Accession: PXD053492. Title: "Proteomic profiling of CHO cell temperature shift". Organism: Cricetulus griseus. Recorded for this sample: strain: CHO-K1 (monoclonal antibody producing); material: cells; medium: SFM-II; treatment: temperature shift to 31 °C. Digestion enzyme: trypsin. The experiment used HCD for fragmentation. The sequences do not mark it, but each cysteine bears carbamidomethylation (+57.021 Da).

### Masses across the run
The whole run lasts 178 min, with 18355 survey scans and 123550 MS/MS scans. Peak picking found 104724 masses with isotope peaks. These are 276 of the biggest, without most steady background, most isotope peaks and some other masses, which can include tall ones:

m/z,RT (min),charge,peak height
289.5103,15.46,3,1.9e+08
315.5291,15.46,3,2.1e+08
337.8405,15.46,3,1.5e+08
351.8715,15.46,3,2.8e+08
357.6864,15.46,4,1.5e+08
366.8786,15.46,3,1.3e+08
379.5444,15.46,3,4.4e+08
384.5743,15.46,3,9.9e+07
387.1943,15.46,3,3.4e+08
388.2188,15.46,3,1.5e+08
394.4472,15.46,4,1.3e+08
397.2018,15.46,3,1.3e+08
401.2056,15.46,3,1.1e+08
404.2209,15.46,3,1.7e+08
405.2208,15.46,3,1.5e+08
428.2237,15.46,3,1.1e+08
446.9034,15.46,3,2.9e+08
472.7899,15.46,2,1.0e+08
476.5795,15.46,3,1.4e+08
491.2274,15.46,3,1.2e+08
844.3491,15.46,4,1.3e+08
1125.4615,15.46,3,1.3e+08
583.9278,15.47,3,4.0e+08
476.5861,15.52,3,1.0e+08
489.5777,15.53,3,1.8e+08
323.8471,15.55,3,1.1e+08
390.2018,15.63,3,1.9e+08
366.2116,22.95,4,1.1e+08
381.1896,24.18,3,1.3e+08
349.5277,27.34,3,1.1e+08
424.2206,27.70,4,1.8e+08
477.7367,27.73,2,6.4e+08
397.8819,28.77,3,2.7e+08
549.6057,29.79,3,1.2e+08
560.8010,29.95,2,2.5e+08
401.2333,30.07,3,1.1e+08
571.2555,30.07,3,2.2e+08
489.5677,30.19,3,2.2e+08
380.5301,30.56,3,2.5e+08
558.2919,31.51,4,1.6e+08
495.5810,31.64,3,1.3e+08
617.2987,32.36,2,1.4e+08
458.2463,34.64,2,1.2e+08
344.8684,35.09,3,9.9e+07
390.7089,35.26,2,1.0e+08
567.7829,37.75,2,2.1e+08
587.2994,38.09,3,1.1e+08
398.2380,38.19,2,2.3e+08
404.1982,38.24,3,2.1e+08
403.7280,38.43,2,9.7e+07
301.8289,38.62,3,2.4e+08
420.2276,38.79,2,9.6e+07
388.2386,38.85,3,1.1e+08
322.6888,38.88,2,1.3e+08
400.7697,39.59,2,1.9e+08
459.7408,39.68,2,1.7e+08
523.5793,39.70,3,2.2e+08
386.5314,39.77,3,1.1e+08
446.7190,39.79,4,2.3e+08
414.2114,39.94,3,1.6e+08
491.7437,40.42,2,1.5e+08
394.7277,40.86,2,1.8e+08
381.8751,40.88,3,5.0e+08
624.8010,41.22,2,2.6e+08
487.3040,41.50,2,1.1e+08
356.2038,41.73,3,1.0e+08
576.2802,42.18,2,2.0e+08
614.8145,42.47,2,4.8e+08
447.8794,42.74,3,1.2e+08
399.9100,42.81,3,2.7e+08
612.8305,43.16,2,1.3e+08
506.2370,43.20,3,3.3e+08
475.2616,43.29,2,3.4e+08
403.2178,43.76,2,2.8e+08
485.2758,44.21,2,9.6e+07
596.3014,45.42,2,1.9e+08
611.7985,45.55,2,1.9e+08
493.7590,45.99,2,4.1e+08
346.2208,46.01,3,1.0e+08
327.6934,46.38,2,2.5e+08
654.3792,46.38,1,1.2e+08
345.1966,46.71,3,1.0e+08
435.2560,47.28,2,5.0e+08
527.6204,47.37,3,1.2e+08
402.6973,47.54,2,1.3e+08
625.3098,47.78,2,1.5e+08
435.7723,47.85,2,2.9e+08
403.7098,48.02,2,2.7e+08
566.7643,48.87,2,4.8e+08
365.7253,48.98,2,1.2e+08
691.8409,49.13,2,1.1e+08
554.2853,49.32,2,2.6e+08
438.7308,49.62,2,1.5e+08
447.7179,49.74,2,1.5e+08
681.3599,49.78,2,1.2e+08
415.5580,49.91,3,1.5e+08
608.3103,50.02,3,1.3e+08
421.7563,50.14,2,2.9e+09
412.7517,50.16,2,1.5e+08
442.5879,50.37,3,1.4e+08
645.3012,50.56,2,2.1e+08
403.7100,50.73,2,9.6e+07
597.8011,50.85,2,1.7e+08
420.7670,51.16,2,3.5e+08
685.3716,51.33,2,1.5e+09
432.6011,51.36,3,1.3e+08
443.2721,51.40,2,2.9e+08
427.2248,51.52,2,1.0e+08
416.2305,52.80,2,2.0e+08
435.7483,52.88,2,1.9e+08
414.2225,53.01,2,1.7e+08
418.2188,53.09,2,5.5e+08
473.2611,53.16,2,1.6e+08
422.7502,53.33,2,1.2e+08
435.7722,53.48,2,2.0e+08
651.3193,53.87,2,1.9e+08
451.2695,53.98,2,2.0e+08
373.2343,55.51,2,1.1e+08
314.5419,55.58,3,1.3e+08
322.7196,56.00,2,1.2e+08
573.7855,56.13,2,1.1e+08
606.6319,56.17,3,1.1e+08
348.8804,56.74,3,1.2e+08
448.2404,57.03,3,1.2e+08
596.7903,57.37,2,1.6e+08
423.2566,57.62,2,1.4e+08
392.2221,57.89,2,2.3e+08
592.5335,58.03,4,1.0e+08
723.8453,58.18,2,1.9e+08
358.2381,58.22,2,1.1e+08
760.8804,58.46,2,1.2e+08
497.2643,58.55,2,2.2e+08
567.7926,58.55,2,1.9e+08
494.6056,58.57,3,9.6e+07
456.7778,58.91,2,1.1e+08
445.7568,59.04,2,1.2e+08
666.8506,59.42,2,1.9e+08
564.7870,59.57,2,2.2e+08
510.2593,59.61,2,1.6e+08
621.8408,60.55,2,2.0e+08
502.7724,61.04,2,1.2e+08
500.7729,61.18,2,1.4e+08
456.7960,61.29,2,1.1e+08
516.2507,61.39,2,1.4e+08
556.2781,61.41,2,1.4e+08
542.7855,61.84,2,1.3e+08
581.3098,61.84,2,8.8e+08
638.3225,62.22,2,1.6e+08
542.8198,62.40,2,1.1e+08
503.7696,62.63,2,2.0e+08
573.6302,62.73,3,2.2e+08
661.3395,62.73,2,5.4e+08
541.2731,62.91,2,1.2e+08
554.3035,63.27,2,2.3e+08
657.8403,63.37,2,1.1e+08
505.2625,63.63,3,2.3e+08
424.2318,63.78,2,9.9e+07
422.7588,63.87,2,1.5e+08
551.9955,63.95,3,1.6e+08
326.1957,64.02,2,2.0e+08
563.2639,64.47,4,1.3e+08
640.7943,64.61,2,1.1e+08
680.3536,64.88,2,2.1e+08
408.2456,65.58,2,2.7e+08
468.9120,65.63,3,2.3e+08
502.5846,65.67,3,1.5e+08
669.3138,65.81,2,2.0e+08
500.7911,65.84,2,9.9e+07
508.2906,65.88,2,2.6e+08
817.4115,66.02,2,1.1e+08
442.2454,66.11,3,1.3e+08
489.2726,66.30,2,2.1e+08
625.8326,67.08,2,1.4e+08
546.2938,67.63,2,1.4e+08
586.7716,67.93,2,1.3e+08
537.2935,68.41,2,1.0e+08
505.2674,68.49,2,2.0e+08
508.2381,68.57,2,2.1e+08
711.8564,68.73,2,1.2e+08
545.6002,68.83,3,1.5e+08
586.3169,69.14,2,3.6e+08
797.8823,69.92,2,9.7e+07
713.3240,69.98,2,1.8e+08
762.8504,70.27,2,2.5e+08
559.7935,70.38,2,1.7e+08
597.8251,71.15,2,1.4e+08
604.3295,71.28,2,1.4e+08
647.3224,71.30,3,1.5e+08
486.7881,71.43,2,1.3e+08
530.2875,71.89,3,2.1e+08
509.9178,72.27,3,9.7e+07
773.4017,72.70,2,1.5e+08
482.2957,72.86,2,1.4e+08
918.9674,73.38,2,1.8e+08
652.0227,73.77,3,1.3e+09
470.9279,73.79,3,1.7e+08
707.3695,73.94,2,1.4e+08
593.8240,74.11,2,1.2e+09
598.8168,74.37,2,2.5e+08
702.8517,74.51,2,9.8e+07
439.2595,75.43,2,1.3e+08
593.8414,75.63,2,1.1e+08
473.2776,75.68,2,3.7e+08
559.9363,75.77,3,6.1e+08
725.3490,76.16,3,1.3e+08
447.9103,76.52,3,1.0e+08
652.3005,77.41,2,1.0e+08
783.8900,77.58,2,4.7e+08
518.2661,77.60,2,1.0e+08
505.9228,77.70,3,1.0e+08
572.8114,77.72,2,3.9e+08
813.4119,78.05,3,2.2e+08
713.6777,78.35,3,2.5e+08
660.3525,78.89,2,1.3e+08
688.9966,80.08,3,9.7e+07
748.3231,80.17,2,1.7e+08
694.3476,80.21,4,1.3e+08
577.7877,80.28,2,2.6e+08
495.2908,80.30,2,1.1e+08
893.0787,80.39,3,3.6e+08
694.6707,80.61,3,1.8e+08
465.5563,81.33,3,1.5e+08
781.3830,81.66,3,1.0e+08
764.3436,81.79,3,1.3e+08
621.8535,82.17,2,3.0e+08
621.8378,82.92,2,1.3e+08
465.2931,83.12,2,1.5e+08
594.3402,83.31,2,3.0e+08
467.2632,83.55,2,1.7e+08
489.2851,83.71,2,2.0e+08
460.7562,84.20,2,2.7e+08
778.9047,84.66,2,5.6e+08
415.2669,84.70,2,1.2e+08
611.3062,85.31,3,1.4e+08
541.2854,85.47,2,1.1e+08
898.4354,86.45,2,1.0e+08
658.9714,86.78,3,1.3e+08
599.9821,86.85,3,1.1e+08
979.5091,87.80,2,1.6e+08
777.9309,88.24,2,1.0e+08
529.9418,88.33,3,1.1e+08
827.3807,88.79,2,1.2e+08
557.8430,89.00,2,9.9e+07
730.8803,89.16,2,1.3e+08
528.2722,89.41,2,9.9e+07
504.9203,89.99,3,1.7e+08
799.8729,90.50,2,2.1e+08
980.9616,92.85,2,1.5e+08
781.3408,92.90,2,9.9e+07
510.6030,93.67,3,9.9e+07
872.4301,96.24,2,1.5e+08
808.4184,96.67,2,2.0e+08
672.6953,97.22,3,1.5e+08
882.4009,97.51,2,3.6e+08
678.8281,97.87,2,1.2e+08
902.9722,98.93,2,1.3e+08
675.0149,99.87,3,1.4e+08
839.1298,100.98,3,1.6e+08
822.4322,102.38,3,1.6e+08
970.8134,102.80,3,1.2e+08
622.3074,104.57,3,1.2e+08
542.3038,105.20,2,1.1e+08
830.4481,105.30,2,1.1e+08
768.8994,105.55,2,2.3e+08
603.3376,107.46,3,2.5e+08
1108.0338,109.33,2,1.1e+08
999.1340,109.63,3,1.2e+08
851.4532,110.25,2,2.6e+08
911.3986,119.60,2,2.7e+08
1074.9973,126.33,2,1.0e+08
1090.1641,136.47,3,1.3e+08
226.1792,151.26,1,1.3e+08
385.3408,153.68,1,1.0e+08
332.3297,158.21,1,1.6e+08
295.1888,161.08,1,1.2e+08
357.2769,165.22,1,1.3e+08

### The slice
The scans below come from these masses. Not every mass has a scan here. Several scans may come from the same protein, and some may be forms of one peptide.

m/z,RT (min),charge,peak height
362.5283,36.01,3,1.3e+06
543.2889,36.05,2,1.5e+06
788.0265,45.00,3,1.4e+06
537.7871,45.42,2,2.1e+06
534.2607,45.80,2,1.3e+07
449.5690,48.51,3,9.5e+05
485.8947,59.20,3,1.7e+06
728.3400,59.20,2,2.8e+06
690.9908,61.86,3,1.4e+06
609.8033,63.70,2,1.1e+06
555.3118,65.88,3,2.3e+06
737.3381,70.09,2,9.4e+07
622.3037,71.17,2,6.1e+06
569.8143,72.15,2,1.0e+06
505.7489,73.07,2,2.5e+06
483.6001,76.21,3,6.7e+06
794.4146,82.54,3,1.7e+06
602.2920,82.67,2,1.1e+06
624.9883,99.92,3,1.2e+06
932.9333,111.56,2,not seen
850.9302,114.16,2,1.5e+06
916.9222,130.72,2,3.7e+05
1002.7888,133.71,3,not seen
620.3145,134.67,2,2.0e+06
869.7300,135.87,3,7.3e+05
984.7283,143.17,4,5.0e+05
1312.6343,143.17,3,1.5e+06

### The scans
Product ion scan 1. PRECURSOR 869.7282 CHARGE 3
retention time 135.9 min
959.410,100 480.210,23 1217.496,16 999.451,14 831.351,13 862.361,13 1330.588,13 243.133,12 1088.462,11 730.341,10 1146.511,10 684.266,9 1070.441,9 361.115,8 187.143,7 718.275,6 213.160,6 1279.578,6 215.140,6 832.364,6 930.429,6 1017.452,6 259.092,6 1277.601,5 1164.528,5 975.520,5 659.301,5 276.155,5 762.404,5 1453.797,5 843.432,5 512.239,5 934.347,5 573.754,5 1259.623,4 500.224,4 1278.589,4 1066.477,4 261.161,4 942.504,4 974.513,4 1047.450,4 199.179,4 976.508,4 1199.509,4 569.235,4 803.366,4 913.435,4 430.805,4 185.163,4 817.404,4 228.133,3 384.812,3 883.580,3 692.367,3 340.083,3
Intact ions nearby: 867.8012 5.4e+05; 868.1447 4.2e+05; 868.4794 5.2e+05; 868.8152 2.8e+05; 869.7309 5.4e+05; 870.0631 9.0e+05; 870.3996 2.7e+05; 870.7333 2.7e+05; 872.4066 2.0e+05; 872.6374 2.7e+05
Hits:
  AECLEDLVSFIIEEPPQDMDEK, 99%
Protein: Serine/threonine-protein phosphatase 6 regulatory subunit 3 isoform X1 (Ppp6r3, A0A9J7JKW5)
Identified fragments: 276.155 is y2 | 862.361 is y7 | 959.410 is y8 | 480.210 is y8²⁺ | 1088.462 is y9 | 1217.496 is y10 | 1330.588 is y11 | 361.115 is b3 | 718.275 is b6 | 831.351 is b7 | 930.429 is b8 | 1017.452 is b9 | 1164.528 is b10 | 1277.601 is b11 | 1070.441 is y9-H2O | 1199.509 is y10-H2O | 999.451 is b9-H2O | 1146.511 is b10-H2O | 1259.623 is b11-H2O | 185.163 is int LV-CO | 213.160 is int LV | 215.140 is int LE-CO | 243.133 is int LE | 259.092 is int EE | 261.161 is int FI | 569.235 is int PPQDM | 684.266 is int PPQDMD

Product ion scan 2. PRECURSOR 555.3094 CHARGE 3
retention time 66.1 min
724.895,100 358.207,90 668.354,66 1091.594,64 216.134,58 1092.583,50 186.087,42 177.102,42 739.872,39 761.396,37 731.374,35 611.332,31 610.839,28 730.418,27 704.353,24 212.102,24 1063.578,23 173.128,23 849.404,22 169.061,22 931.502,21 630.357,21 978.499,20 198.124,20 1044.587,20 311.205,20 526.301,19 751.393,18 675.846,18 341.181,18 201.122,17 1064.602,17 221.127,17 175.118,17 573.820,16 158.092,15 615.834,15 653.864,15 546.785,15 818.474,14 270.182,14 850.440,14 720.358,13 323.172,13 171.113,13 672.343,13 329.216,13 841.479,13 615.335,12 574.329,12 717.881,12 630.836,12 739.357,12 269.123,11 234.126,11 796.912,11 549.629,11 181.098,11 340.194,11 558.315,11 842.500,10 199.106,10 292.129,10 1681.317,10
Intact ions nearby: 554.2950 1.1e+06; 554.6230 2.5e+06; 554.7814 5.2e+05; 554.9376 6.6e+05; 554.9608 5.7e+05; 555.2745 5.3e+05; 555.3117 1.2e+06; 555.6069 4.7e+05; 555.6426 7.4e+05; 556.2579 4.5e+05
Hits:
  SKLDFLRPYSVPNK, 90%
Protein: Proteasome subunit beta (Psmb7, G3I9D3)
Identified fragments: 358.207 is y3 | 610.839 is y10²⁺ | 668.354 is y11²⁺ | 724.895 is y12²⁺ | 216.134 is b2 | 329.216 is b3 | 653.864 is b11²⁺ | 340.194 is y3-H2O | 341.181 is y3-NH3 | 526.301 is y5-H2O | 198.124 is b2-H2O | 199.106 is b2-NH3 | 311.205 is b3-H2O | 549.629 is p-NH3³⁺

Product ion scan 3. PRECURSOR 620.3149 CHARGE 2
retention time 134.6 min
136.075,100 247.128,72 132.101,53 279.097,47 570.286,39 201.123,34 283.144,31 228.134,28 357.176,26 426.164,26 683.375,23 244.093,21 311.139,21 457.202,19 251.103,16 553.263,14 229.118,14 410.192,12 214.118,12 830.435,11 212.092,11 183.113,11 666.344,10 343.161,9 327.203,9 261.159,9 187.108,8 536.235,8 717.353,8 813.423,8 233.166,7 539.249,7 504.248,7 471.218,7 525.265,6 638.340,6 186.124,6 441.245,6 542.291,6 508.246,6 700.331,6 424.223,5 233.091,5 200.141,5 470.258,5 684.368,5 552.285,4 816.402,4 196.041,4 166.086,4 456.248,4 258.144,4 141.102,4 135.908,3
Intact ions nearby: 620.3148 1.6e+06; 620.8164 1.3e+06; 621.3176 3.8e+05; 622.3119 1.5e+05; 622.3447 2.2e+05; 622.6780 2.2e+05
Hits:
  INVNEIFYDL, 99%
Protein: small monomeric GTPase (Rap1b, G3GY22)
Identified fragments: 132.101 is y1 | 247.128 is y2 | 410.192 is y3 | 228.134 is b2 | 327.203 is b3 | 441.245 is b4 | 570.286 is b5 | 683.375 is b6 | 830.435 is b7 | 229.118 is y2-H2O | 539.249 is y4-H2O | 424.223 is b4-NH3 | 553.263 is b5-NH3 | 666.344 is b6-NH3 | 200.141 is a2 | 542.291 is a5 | 186.124 is int NV-CO | 214.118 is int NV | 233.166 is int IF-CO | 244.093 is int NE | 251.103 is int YD-CO | 261.159 is int IF | 279.097 is int YD | 283.144 is int FY-CO | 311.139 is int FY | 343.161 is int VNE | 357.176 is int NEI | 426.164 is int FYD | 456.248 is int VNEI | 457.202 is int NVNE | 504.248 is int NEIF | 136.075 is imm. Y

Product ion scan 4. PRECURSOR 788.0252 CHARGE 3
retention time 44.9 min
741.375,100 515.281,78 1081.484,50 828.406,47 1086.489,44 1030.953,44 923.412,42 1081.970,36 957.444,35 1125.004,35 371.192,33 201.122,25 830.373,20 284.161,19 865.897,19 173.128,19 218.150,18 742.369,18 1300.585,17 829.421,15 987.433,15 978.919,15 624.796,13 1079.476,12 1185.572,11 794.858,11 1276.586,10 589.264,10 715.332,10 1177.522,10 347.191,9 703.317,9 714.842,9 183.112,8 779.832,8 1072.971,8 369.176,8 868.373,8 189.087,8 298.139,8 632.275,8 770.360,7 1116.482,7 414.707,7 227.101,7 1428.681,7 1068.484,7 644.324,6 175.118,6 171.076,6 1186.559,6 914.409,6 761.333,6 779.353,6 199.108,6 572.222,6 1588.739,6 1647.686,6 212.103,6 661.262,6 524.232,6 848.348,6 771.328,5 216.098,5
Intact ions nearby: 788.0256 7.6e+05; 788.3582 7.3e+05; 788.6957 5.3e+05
Hits:
  LSTSQDAACKDVEESPEPAEAK, 99%
Protein: Serine/threonine-protein phosphatase 6 regulatory subunit 3 isoform X1 (Ppp6r3, A0A9J7JKW5)
Identified fragments: 218.150 is y2 | 347.191 is y3 | 515.281 is y5 | 644.324 is y6 | 741.375 is y7 | 371.192 is y7²⁺ | 828.406 is y8 | 414.707 is y8²⁺ | 957.444 is y9 | 1086.489 is y10 | 1185.572 is y11 | 1300.585 is y12 | 1428.681 is y13 | 714.842 is y13²⁺ | 1588.739 is y14 | 794.858 is y14²⁺ | 830.373 is y15²⁺ | 865.897 is y16²⁺ | 923.412 is y17²⁺ | 987.433 is y18²⁺ | 1030.953 is y19²⁺ | 1081.484 is y20²⁺ | 1125.004 is y21²⁺ | 201.122 is b2 | 703.317 is b7 | 1177.522 is b11 | 589.264 is b11²⁺ | 1276.586 is b12 | 1072.971 is b20²⁺ | 1068.484 is y10-H2O | 914.409 is y17-H2O²⁺ | 978.919 is y18-NH3²⁺ | 1116.482 is y21-NH3²⁺ | 183.112 is b2-H2O | 284.161 is b3-H2O | 173.128 is a2 | 171.076 is int ST-H2O | 189.087 is int ST | 199.108 is int PE-CO | 216.098 is int SQ | 227.101 is int PE | 298.139 is int EPA | 369.176 is int PAEA | 524.232 is int PEPAE

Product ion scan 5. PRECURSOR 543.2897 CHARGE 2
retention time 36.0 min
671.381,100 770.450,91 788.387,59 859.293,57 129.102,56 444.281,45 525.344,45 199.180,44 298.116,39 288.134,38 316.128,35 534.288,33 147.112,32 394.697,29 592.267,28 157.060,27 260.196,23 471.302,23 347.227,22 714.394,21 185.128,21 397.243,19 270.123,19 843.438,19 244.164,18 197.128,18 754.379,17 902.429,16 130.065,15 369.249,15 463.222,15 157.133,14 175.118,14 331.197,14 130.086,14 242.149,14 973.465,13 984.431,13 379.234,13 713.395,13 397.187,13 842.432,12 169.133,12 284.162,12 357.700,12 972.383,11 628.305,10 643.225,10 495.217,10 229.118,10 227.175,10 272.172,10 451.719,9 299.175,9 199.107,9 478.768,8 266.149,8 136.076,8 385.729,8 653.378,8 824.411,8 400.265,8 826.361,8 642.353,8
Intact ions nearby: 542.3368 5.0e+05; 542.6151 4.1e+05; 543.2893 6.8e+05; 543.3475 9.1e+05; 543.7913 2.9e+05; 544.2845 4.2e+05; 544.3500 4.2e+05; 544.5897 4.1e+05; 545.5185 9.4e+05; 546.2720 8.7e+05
Hits:
  EWVEAARPK, 99%
Protein: Dipeptidyl peptidase 2 (Dpp7, G3IN86)
Identified fragments: 147.112 is y1 | 244.164 is y2 | 400.265 is y3 | 471.302 is y4 | 671.381 is y6 | 770.450 is y7 | 385.729 is y7²⁺ | 478.768 is y8²⁺ | 316.128 is b2 | 129.102 is y1-H2O | 130.086 is y1-NH3 | 298.116 is b2-H2O | 397.187 is b3-H2O | 288.134 is a2 | 534.288 is p-H2O²⁺
Probably mixed in: IANPVEGSSGR (2+), giving 175.118 is y1 | 185.128 is b2 | 463.222 is y5 | 592.267 is y6 | 788.387 is y8 | 902.429 is y9 | 973.465 is y10

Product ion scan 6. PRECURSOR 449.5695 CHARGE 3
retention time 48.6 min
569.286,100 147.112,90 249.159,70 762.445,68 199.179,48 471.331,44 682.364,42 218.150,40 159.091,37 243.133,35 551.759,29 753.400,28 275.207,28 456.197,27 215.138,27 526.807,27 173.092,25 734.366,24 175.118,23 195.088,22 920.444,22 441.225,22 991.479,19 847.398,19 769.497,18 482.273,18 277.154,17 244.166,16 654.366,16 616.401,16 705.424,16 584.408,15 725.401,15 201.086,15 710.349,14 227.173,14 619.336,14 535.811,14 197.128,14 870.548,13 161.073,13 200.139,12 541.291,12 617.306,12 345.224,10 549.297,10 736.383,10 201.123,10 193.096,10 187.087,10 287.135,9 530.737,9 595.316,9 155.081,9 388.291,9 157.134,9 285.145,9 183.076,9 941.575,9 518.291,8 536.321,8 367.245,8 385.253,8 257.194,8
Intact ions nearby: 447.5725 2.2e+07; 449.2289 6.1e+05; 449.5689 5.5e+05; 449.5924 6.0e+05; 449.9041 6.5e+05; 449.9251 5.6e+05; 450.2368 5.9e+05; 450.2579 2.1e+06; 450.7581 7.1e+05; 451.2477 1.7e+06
Hits:
  ILEAWDTNEKK, 99%
Protein: Serine/threonine-protein phosphatase 6 regulatory subunit 3 isoform X1 (Ppp6r3, A0A9J7JKW5)
Identified fragments: 147.112 is y1 | 275.207 is y2 | 518.291 is y4 | 619.336 is y5 | 734.366 is y6 | 920.444 is y7 | 991.479 is y8 | 617.306 is y10²⁺ | 227.173 is b2 | 257.194 is y2-H2O | 551.759 is y9-H2O²⁺ | 595.316 is b5-H2O | 710.349 is b6-H2O | 199.179 is a2 | 159.091 is imm. W
Probably mixed in: HGFNLLAK (2+), giving 195.088 is b2 | 218.150 is y2 | 456.197 is b4 | 682.364 is b6 | 705.424 is y6 | 753.400 is b7 | 762.445 is y7

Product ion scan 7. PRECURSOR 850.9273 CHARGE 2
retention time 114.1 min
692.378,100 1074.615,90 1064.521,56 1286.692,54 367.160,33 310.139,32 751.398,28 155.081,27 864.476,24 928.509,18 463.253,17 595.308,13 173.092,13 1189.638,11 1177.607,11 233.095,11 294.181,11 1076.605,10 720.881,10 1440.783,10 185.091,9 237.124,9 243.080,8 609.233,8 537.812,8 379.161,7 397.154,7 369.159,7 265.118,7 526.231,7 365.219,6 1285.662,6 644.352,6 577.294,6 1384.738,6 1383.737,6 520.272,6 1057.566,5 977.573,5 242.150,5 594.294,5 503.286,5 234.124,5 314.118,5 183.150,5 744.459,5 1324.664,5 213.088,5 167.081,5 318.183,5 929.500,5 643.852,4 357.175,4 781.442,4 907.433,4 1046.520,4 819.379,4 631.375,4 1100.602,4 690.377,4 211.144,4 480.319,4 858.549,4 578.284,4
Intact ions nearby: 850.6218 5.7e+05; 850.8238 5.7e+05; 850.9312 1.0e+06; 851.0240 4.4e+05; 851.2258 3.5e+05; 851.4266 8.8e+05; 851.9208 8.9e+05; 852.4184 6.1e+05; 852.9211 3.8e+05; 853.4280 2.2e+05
Hits:
  EMGPPDPILGVTEAFK, 99%
Protein: Aspartate aminotransferase (A0A8C2MQQ8)
Identified fragments: 294.181 is y2 | 365.219 is y3 | 595.308 is y5 | 751.398 is y7 | 864.476 is y8 | 977.573 is y9 | 1074.615 is y10 | 537.812 is y10²⁺ | 1189.638 is y11 | 1286.692 is y12 | 643.852 is y12²⁺ | 1383.737 is y13 | 692.378 is y13²⁺ | 1440.783 is y14 | 720.881 is y14²⁺ | 577.294 is y5-H2O | 578.284 is y5-NH3 | 243.080 is b2-H2O | 397.154 is b4-H2O | 609.233 is b6-H2O | 819.379 is b8-H2O | 233.095 is a2 | 155.081 is int GP | 183.150 is int PI-CO | 185.091 is int PD-CO | 211.144 is int PI | 213.088 is int PD | 310.139 is int PPD | 367.160 is int GPPD | 480.319 is int PILGV | 520.272 is int PPDPI | 644.352 is y12²⁺ 13C | 1384.738 is y13 13C

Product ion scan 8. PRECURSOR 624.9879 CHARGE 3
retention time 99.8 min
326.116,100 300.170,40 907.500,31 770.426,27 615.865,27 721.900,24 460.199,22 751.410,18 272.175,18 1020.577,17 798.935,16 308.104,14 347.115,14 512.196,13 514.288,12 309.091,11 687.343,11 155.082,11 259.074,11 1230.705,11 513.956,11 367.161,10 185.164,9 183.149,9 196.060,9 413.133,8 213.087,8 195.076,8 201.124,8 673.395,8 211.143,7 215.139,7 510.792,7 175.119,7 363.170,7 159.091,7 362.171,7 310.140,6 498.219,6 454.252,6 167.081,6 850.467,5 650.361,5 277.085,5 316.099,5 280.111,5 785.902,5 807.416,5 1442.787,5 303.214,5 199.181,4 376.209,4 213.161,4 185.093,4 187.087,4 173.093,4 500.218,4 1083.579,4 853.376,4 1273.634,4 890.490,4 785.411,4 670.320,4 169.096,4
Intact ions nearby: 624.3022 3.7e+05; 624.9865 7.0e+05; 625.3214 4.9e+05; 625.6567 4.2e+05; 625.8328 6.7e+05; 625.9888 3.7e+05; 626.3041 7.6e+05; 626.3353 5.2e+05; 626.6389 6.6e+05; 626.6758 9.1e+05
Hits:
  EM[Oxidation]GPPDPILGVTEAFKR, 99%
Protein: Aspartate aminotransferase (A0A8C2MQQ8)
Identified fragments: 175.119 is y1 | 303.214 is y2 | 650.361 is y5 | 751.410 is y6 | 376.209 is y6²⁺ | 850.467 is y7 | 907.500 is y8 | 454.252 is y8²⁺ | 1020.577 is y9 | 510.792 is y9²⁺ | 1230.705 is y11 | 615.865 is y11²⁺ | 1442.787 is y13 | 721.900 is y13²⁺ | 770.426 is y14²⁺ | 513.956 is y14³⁺ | 798.935 is y15²⁺ | 277.085 is b2 | 853.376 is b8 | 213.087 is b2-CH4SO | 259.074 is b2-H2O | 316.099 is b3-H2O | 367.161 is b4-CH4SO | 310.140 is int PPD | 514.288 is y14³⁺ 13C

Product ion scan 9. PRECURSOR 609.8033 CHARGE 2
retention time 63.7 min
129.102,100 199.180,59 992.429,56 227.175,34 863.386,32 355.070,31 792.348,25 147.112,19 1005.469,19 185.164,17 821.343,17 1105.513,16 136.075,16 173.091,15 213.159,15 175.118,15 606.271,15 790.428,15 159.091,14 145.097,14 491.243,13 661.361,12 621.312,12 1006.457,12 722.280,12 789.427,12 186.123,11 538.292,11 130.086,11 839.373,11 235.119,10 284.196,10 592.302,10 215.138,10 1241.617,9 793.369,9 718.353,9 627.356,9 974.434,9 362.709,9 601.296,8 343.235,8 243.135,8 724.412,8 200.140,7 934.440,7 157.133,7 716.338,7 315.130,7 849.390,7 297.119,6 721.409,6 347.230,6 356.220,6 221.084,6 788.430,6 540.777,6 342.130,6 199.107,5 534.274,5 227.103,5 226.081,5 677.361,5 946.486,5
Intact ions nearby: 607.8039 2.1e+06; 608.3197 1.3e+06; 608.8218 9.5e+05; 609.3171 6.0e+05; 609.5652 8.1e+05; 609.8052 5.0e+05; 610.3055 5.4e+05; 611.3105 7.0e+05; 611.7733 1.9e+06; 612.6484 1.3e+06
Compared with scan 6, the neutral mass is about 128.09 Da lighter. Shared peaks include scan 6's b2 and y1. Shifted by that mass: scan 6's y5 to 491.243 (y4 here), y6 to 606.271 (y5 here), y7 to 792.348 (y6 here), y8 to 863.386 (y7 here).
Hits:
  ILEAWDTNEK, 99%
Protein: Serine/threonine-protein phosphatase 6 regulatory subunit 3 isoform X1 (Ppp6r3, A0A9J7JKW5)
Identified fragments: 147.112 is y1 | 491.243 is y4 | 606.271 is y5 | 792.348 is y6 | 863.386 is y7 | 992.429 is y8 | 1105.513 is y9 | 227.175 is b2 | 356.220 is b3 | 129.102 is y1-H2O | 130.086 is y1-NH3 | 199.180 is a2 | 159.091 is imm. W

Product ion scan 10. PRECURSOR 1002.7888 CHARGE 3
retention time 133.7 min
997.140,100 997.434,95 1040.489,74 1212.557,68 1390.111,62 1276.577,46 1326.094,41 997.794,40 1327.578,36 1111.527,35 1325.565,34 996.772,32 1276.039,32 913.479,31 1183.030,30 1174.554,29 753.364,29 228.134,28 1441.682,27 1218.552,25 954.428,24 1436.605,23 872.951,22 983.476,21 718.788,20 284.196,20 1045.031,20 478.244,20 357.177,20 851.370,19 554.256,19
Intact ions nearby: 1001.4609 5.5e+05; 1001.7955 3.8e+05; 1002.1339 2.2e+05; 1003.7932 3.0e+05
Hits:
  QVEVDAQQCMLEILDTAGTEQFTAMR with a sodium ion in place of a proton (+21.982 Da); the site is not settled, 40%
Protein: small monomeric GTPase (Rap1b, G3GY22), if the peptide is right
Identified fragments: 478.244 is y4 | 753.364 is y6 | 983.476 is y8 | 1040.489 is y9 | 1111.527 is y10 | 1212.557 is y11 | 1327.578 is y12 | 1183.030 is y20²⁺ | 1218.552 is y21²⁺ | 1390.111 is y24²⁺ | 228.134 is b2 | 357.177 is b3 | 554.256 is b5-NH3 | 1436.605 is b12-NH3 | 996.772 is p-H2O³⁺

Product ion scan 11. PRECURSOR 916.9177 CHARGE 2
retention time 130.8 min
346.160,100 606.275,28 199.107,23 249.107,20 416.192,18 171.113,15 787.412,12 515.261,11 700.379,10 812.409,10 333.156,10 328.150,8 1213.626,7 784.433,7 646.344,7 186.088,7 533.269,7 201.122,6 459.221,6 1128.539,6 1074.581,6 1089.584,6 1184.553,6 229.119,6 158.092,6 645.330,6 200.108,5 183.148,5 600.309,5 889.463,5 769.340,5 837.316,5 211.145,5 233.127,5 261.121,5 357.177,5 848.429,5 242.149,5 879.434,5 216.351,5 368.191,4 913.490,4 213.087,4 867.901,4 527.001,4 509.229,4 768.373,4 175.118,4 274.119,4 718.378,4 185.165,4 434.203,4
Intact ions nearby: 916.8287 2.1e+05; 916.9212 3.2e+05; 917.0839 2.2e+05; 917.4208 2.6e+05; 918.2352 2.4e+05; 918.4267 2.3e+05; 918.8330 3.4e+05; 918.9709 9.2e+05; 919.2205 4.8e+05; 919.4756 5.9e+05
Hits:
  NAFTVLAMTDYPYPTE, 99%
Protein: Dipeptidyl peptidase 2 (Dpp7, G3IN86)
Identified fragments: 249.107 is y2 | 346.160 is y3 | 509.229 is y4 | 606.275 is y5 | 769.340 is y6 | 186.088 is b2 | 333.156 is b3 | 434.203 is b4 | 533.269 is b5 | 646.344 is b6 | 848.429 is b8 | 328.150 is y3-H2O | 416.192 is b4-H2O | 515.261 is b5-H2O | 158.092 is a2 | 171.113 is int PT-CO | 199.107 is int PT | 201.122 is int TV | 233.127 is int YP-CO | 261.121 is int YP | 459.221 is int PYPT

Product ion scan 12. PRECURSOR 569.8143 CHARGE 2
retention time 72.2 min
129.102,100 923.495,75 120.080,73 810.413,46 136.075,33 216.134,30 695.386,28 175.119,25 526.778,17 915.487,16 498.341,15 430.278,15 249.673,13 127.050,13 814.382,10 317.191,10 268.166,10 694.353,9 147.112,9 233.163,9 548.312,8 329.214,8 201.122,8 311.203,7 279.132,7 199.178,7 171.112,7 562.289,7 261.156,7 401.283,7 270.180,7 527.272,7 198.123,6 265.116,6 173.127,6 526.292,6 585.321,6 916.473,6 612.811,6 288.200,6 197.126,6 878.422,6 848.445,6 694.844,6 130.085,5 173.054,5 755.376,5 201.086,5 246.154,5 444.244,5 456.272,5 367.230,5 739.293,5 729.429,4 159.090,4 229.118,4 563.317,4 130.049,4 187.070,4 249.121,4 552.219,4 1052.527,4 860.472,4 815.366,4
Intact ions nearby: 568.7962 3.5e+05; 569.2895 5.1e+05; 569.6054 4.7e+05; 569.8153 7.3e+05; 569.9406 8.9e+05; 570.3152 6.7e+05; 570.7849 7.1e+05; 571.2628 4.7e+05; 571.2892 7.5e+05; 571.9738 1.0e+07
Hits:
  SKLDFLRPY, 99%
Protein: Proteasome subunit beta (Psmb7, G3I9D3)
Identified fragments: 279.132 is y2 | 548.312 is y4 | 695.386 is y5 | 810.413 is y6 | 923.495 is y7 | 526.292 is y8²⁺ | 216.134 is b2 | 329.214 is b3 | 444.244 is b4 | 198.123 is b2-H2O | 311.203 is b3-H2O | 201.122 is int LD-CO | 229.118 is int LD | 120.080 is imm. F | 136.075 is imm. Y

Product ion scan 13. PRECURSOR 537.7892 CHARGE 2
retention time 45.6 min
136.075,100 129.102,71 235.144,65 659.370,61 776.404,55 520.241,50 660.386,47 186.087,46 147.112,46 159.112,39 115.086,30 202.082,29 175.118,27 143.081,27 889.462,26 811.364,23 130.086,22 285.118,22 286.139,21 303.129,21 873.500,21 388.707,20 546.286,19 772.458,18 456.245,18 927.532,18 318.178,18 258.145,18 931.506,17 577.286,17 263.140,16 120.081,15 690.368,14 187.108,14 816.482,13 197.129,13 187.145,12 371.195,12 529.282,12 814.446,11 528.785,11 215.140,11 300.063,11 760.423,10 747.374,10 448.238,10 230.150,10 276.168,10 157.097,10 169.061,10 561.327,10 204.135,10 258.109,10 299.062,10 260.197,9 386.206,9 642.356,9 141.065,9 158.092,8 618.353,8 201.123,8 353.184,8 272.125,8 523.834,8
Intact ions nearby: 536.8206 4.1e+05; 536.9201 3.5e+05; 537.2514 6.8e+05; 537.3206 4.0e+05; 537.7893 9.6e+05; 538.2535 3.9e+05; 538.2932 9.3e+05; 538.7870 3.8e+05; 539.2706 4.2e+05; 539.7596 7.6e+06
Hits:
  SNTIIEVNGK, 99%
Protein: Septin (Septin7, A0A8C2LK12)
Identified fragments: 147.112 is y1 | 204.135 is y2 | 318.178 is y3 | 546.286 is y5 | 659.370 is y6 | 772.458 is y7 | 873.500 is y8 | 202.082 is b2 | 303.129 is b3 | 129.102 is y1-H2O | 130.086 is y1-NH3 | 187.108 is y2-NH3 | 285.118 is b3-H2O | 528.785 is p-H2O²⁺ | 529.282 is p-NH3²⁺ | 456.245 is int IEVN

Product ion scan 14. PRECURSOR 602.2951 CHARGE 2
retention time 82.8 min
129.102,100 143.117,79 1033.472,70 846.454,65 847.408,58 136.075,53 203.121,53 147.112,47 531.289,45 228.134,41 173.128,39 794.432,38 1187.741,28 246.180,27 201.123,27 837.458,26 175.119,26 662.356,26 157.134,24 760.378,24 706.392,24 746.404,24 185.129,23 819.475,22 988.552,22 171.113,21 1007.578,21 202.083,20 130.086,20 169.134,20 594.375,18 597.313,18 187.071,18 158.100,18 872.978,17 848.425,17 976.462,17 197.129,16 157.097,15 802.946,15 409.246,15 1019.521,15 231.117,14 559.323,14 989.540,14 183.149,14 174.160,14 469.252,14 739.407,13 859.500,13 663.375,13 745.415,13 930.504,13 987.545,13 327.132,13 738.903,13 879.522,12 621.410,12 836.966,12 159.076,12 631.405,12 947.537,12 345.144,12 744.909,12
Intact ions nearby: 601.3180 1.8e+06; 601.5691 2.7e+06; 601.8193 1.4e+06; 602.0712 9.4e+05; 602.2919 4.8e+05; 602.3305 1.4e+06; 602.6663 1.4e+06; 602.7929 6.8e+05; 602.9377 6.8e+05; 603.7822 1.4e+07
Hits:
  GLGESYQFFR, 99%
Protein: Dipeptidyl peptidase 2 (Dpp7, G3IN86)
Identified fragments: 175.119 is y1 | 469.252 is y3 | 597.313 is y4 | 760.378 is y5 | 847.408 is y6 | 976.462 is y7 | 1033.472 is y8 | 171.113 is b2 | 228.134 is b3 | 143.117 is a2 | 136.075 is imm. Y

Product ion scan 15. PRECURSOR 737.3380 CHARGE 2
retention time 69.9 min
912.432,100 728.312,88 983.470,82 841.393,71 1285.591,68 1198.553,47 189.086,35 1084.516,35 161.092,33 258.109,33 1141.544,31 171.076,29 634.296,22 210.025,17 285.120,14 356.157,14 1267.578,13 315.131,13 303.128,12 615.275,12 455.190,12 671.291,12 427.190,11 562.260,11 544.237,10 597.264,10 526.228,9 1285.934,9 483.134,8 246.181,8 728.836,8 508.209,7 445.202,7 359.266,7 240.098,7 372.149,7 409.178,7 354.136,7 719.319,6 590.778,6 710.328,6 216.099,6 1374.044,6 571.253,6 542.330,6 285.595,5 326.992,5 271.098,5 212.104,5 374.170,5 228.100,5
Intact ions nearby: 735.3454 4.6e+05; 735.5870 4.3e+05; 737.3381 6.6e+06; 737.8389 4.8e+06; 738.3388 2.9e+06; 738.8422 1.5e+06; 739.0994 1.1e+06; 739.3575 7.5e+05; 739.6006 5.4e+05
Hits: no reliable match

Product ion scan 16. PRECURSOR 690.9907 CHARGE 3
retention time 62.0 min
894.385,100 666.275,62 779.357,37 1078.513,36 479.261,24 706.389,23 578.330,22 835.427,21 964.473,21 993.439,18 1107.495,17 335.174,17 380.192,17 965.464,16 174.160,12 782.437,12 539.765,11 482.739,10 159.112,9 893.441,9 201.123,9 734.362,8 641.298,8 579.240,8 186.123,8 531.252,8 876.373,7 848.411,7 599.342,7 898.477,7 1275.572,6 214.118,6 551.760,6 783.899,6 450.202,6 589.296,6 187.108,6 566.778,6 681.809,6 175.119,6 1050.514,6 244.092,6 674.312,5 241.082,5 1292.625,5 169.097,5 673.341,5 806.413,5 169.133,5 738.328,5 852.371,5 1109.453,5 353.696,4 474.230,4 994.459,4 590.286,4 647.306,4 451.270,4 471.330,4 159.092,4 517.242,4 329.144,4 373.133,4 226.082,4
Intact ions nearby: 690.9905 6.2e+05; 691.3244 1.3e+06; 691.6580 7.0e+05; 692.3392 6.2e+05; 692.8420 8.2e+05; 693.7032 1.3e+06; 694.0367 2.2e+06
Hits:
  LEHVVQEENVDISEDGMK, 99%
Protein: Replication factor C subunit 5 (Rfc5, A0A9J7FWU4)
Identified fragments: 335.174 is y3 | 450.202 is y4 | 579.240 is y5 | 666.275 is y6 | 779.357 is y7 | 894.385 is y8 | 1107.495 is y10 | 380.192 is b3 | 479.261 is b4 | 578.330 is b5 | 706.389 is b6 | 353.696 is b6²⁺ | 835.427 is b7 | 964.473 is b8 | 482.739 is b8²⁺ | 1078.513 is b9 | 539.765 is b9²⁺ | 589.296 is b10²⁺ | 1292.625 is b11 | 876.373 is y8-H2O | 738.328 is y13-H2O²⁺ | 474.230 is b8-NH3²⁺ | 531.252 is b9-NH3²⁺ | 1275.572 is b11-NH3 | 1050.514 is a9 | 186.123 is int NV-CO | 201.123 is int IS | 214.118 is int NV | 226.082 is int EN-H2O | 244.092 is int EN | 329.144 is int NVD | 373.133 is int EEN

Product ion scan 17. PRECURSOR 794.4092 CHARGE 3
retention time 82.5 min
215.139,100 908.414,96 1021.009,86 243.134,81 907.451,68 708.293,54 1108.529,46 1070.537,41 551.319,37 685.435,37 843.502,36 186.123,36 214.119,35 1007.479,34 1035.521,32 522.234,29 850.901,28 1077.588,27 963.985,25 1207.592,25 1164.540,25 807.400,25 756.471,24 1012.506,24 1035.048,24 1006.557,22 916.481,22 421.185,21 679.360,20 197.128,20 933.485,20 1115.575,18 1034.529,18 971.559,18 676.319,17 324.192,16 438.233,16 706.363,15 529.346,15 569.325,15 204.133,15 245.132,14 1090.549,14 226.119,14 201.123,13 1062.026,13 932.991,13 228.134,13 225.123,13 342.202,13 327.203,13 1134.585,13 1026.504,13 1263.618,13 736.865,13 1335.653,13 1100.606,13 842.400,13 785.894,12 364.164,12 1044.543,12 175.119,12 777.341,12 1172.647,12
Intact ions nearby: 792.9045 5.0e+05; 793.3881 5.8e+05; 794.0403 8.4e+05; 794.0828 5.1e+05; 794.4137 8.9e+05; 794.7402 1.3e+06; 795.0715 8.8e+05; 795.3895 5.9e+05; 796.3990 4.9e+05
Hits:
  LAQ[Deamidated]GFGVDHGQVAEQSAGVLQLR, 35%
  LAQGFGVDHGQ[Deamidated]VAEQSAGVLQLR, 35%
  LAQGFGVDHGQVAEQSAGVLQLR selected as M+1, 15%
Protein: Malonyl-CoA decarboxylase, mitochondrial (Mlycd, A0A3L7HTW1)
Identified fragments (first sequence): 175.119 is y1 | 529.346 is y4 | 685.435 is y6 | 756.471 is y7 | 843.502 is y8 | 971.559 is y9 | 1100.606 is y10 | 1034.529 is y20²⁺ | 1090.549 is y21-NH3²⁺ | 1263.618 is b13-H2O

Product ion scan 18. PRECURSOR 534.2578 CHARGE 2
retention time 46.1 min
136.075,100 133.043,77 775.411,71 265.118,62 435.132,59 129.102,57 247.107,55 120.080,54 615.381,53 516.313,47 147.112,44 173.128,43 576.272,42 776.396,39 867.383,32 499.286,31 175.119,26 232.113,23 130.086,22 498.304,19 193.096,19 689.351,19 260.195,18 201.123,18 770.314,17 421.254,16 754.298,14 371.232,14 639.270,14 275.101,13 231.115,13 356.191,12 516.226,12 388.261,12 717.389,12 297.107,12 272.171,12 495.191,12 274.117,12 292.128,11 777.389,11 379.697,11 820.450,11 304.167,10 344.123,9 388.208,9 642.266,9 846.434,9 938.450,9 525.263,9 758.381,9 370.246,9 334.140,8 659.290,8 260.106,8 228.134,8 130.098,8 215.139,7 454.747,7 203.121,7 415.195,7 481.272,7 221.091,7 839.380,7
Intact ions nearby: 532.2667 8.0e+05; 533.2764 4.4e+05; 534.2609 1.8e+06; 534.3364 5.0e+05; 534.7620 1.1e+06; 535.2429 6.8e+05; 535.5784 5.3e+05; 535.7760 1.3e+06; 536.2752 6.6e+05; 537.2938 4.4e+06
Hits:
  GSFSLGEQSR, 90%
Protein: DDB1- and CUL4-associated factor 11 (Dcaf11, G3HDE7)
Identified fragments: 175.119 is y1 | 576.272 is y5 | 689.351 is y6 | 292.128 is b3 | 758.381 is y7-H2O | 274.117 is b3-H2O | 120.080 is imm. F

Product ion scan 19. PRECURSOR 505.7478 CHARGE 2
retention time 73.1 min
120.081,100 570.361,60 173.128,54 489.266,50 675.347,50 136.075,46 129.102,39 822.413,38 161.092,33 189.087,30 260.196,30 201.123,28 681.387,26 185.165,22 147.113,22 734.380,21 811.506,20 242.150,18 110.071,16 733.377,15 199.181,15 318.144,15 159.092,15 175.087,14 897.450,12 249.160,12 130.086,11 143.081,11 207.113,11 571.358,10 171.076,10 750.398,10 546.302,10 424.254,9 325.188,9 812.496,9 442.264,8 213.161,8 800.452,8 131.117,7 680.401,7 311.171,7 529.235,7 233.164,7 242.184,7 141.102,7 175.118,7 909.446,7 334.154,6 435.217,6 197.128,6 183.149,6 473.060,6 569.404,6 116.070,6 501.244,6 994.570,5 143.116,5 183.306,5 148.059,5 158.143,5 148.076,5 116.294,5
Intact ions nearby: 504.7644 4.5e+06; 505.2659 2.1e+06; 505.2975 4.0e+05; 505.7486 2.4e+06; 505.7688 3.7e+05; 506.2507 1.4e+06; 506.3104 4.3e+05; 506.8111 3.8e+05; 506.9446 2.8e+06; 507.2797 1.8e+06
Hits:
  TSFWGGDLK, 99%
Protein: Dipeptidyl peptidase 2 (Dpp7, G3IN86)
Identified fragments: 147.113 is y1 | 260.196 is y2 | 489.266 is y5 | 675.347 is y6 | 822.413 is y7 | 909.446 is y8 | 189.087 is b2 | 129.102 is y1-H2O | 130.086 is y1-NH3 | 242.184 is y2-H2O | 171.076 is b2-H2O | 318.144 is b3-H2O | 161.092 is a2 | 120.081 is imm. F | 159.092 is imm. W

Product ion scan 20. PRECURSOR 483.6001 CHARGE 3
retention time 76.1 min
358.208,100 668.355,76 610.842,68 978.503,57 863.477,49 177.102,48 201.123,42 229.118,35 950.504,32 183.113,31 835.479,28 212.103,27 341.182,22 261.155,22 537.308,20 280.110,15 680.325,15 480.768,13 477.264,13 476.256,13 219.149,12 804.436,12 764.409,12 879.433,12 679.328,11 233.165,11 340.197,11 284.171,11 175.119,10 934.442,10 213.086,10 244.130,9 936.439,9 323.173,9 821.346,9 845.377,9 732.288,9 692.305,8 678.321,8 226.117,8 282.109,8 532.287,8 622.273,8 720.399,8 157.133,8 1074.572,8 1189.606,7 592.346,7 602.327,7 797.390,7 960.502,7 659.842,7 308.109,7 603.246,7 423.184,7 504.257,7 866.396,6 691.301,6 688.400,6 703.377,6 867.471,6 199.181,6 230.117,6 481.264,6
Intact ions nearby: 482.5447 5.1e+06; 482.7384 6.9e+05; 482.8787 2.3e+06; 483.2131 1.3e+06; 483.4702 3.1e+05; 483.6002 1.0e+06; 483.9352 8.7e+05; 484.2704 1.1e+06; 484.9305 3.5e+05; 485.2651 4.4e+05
Compared with scan 2, this peptide measures about 215.13 Da lighter. The peaks in common include that scan's y3, y10²⁺ and y11²⁺.
Hits:
  LDFLRPYSVPNK, 99%
Protein: Proteasome subunit beta (Psmb7, G3I9D3)
Identified fragments: 261.155 is y2 | 358.208 is y3 | 480.768 is y8²⁺ | 537.308 is y9²⁺ | 610.842 is y10²⁺ | 668.355 is y11²⁺ | 229.118 is b2 | 244.130 is y2-NH3 | 340.197 is y3-H2O | 341.182 is y3-NH3 | 602.327 is y10-NH3²⁺ | 659.842 is y11-NH3²⁺ | 201.123 is a2 | 212.103 is int PN | 504.257 is int RPYS | 532.287 is int DFLR

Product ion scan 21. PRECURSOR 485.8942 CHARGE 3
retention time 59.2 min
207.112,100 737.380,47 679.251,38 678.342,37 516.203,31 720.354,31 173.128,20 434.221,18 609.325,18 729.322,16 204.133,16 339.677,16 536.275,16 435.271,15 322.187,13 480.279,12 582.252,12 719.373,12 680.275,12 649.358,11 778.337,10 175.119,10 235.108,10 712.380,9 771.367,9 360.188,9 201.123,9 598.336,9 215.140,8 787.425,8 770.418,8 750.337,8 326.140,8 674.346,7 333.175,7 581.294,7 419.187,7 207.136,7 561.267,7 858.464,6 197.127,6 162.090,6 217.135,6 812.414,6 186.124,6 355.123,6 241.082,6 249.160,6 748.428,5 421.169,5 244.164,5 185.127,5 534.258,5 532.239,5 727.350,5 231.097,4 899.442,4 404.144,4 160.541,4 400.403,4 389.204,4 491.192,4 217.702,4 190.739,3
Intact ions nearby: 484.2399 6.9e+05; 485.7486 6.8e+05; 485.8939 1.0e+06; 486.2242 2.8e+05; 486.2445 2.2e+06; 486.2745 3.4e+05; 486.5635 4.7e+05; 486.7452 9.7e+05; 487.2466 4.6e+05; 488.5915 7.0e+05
Hits:
  DREDYVPFTGEK, 98%
Protein: Tropomodulin 3 (Tmod3, A0A8C2M4F0)
Identified fragments: 333.175 is y3 | 434.221 is y4 | 581.294 is y5 | 678.342 is y6 | 339.677 is y6²⁺ | 389.204 is y7²⁺ | 516.203 is b4 | 778.337 is b6 | 582.252 is b10-NH3²⁺ | 750.337 is a6

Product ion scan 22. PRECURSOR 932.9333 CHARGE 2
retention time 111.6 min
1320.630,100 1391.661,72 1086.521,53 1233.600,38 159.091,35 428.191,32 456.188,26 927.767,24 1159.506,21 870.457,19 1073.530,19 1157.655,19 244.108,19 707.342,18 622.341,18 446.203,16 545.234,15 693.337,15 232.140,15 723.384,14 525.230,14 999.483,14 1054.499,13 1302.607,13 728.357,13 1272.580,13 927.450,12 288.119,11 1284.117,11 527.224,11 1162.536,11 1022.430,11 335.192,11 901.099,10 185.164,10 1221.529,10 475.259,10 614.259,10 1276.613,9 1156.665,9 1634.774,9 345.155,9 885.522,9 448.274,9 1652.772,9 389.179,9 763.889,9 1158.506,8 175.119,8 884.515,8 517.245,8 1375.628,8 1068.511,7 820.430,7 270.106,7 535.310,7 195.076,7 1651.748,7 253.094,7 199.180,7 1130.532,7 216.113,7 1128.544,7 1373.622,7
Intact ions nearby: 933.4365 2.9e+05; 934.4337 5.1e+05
Hits:
  ETGWASFSEFTSSLSTK, 99%
Protein: Serine/threonine-protein phosphatase 6 regulatory subunit 3 isoform X1 (Ppp6r3, A0A9J7JKW5)
Identified fragments: 335.192 is y3 | 448.274 is y4 | 535.310 is y5 | 622.341 is y6 | 723.384 is y7 | 870.457 is y8 | 999.483 is y9 | 1086.521 is y10 | 1233.600 is y11 | 1320.630 is y12 | 1391.661 is y13 | 1634.774 is y15 | 288.119 is b3 | 545.234 is b5 | 1068.511 is y10-H2O | 1302.607 is y12-H2O | 270.106 is b3-H2O | 456.188 is b4-H2O | 527.224 is b5-H2O | 614.259 is b6-H2O | 216.113 is int GW-CO | 244.108 is int GW | 345.155 is int TGW | 159.091 is imm. W

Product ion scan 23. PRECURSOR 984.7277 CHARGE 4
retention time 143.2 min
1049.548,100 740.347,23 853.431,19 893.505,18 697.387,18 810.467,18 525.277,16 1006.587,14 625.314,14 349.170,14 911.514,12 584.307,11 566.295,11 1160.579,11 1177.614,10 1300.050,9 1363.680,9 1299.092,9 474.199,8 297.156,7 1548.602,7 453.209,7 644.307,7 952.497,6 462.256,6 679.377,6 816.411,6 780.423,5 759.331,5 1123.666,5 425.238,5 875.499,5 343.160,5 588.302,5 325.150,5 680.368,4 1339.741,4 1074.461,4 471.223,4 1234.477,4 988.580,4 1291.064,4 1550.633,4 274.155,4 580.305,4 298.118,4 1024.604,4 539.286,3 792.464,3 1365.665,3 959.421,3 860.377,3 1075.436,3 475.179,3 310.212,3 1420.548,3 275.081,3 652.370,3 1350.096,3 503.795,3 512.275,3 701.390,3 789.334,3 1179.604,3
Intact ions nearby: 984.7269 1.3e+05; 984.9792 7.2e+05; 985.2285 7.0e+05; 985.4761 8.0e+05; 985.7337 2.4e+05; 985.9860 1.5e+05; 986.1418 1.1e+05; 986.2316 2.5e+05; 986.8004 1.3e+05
Hits:
  EGGVQLLLTIVDTPGFGDAVDNSNCWQPVIDYIDSK, 99%
Protein: Septin (Septin7, A0A8C2LK12)
Identified fragments: 349.170 is y3 | 462.256 is y4 | 625.314 is y5 | 740.347 is y6 | 853.431 is y7 | 952.497 is y8 | 1049.548 is y9 | 525.277 is y9²⁺ | 1177.614 is y10 | 1363.680 is y11 | 1299.092 is y23²⁺ | 343.160 is b4 | 471.223 is b5 | 584.307 is b6 | 697.387 is b7 | 810.467 is b8 | 911.514 is b9 | 1024.604 is b10 | 1123.666 is b11 | 1339.741 is b13 | 1160.579 is y10-NH3 | 580.305 is y10-H2O²⁺ | 325.150 is b4-H2O | 453.209 is b5-H2O | 566.295 is b6-H2O | 679.377 is b7-H2O | 680.368 is b7-NH3 | 792.464 is b8-H2O | 893.505 is b9-H2O | 1006.587 is b10-H2O | 275.081 is int NC | 310.212 is int PVI | 425.238 is int PVID | 474.199 is int PGFGD | 588.302 is int PVIDY | 701.390 is int PVIDYI

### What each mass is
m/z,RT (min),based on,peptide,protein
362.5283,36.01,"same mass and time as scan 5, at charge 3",EWVEAARPK,Dpp7
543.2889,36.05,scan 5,EWVEAARPK,Dpp7
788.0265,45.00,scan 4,LSTSQDAACKDVEESPEPAEAK,Ppp6r3
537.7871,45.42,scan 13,SNTIIEVNGK,Septin7
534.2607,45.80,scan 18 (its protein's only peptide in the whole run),GSFSLGEQSR,Dcaf11 (rests on one peptide)
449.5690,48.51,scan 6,ILEAWDTNEKK,Ppp6r3
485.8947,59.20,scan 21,DREDYVPFTGEK,Tmod3
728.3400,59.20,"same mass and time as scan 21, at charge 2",DREDYVPFTGEK,Tmod3
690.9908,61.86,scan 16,LEHVVQEENVDISEDGMK,Rfc5
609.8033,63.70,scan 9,ILEAWDTNEK,Ppp6r3
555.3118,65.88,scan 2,SKLDFLRPYSVPNK,Psmb7
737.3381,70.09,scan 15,unknown,-
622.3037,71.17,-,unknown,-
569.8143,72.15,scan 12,SKLDFLRPY,Psmb7
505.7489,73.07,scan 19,TSFWGGDLK,Dpp7
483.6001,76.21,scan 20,LDFLRPYSVPNK,Psmb7
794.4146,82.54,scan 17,LAQ[Deamidated]GFGVDHGQVAEQSAGVLQLR (modification uncertain),Mlycd
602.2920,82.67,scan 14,GLGESYQFFR,Dpp7
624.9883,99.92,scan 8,EM[Oxidation]GPPDPILGVTEAFKR,Aspartate aminotransferase (A0A8C2MQQ8)
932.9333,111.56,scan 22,ETGWASFSEFTSSLSTK,Ppp6r3
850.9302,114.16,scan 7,EMGPPDPILGVTEAFK,Aspartate aminotransferase (A0A8C2MQQ8)
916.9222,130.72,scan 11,NAFTVLAMTDYPYPTE,Dpp7
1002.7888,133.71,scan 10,"QVEVDAQQCMLEILDTAGTEQFTAMR plus a sodium ion in place of a proton (+21.982 Da), site not determined (only a guess)","Rap1b, if the peptide is right"
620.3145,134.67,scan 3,INVNEIFYDL,Rap1b
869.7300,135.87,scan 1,AECLEDLVSFIIEEPPQDMDEK,Ppp6r3
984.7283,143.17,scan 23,EGGVQLLLTIVDTPGFGDAVDNSNCWQPVIDYIDSK,Septin7
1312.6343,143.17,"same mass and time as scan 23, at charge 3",EGGVQLLLTIVDTPGFGDAVDNSNCWQPVIDYIDSK,Septin7

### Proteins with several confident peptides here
- Scans 1, 4, 6, 9 and 22: 5 peptides of Serine/threonine-protein phosphatase 6 regulatory subunit 3 isoform X1 (Ppp6r3, A0A9J7JKW5). These scans cover residues 51-72, 437-447, 717-733 and 822-843 of its 889 residues.
- Scans 2, 12 and 20: 3 peptides of Proteasome subunit beta (Psmb7, G3I9D3). These scans cover residues 224-237 of its 277 residues.
- Scans 5, 11, 14 and 19: 4 peptides of Dipeptidyl peptidase 2 (Dpp7, G3IN86). These scans cover residues 204-213, 274-289, 407-415 and 481-489 of its 506 residues.
- Scans 7 and 8: 2 peptides of Aspartate aminotransferase (A0A8C2MQQ8). These scans cover residues 37-53 of its 436 residues.
- Scans 13 and 23: 2 peptides of Septin (Septin7, A0A8C2LK12). These scans cover residues 102-137 and 251-260 of its 437 residues.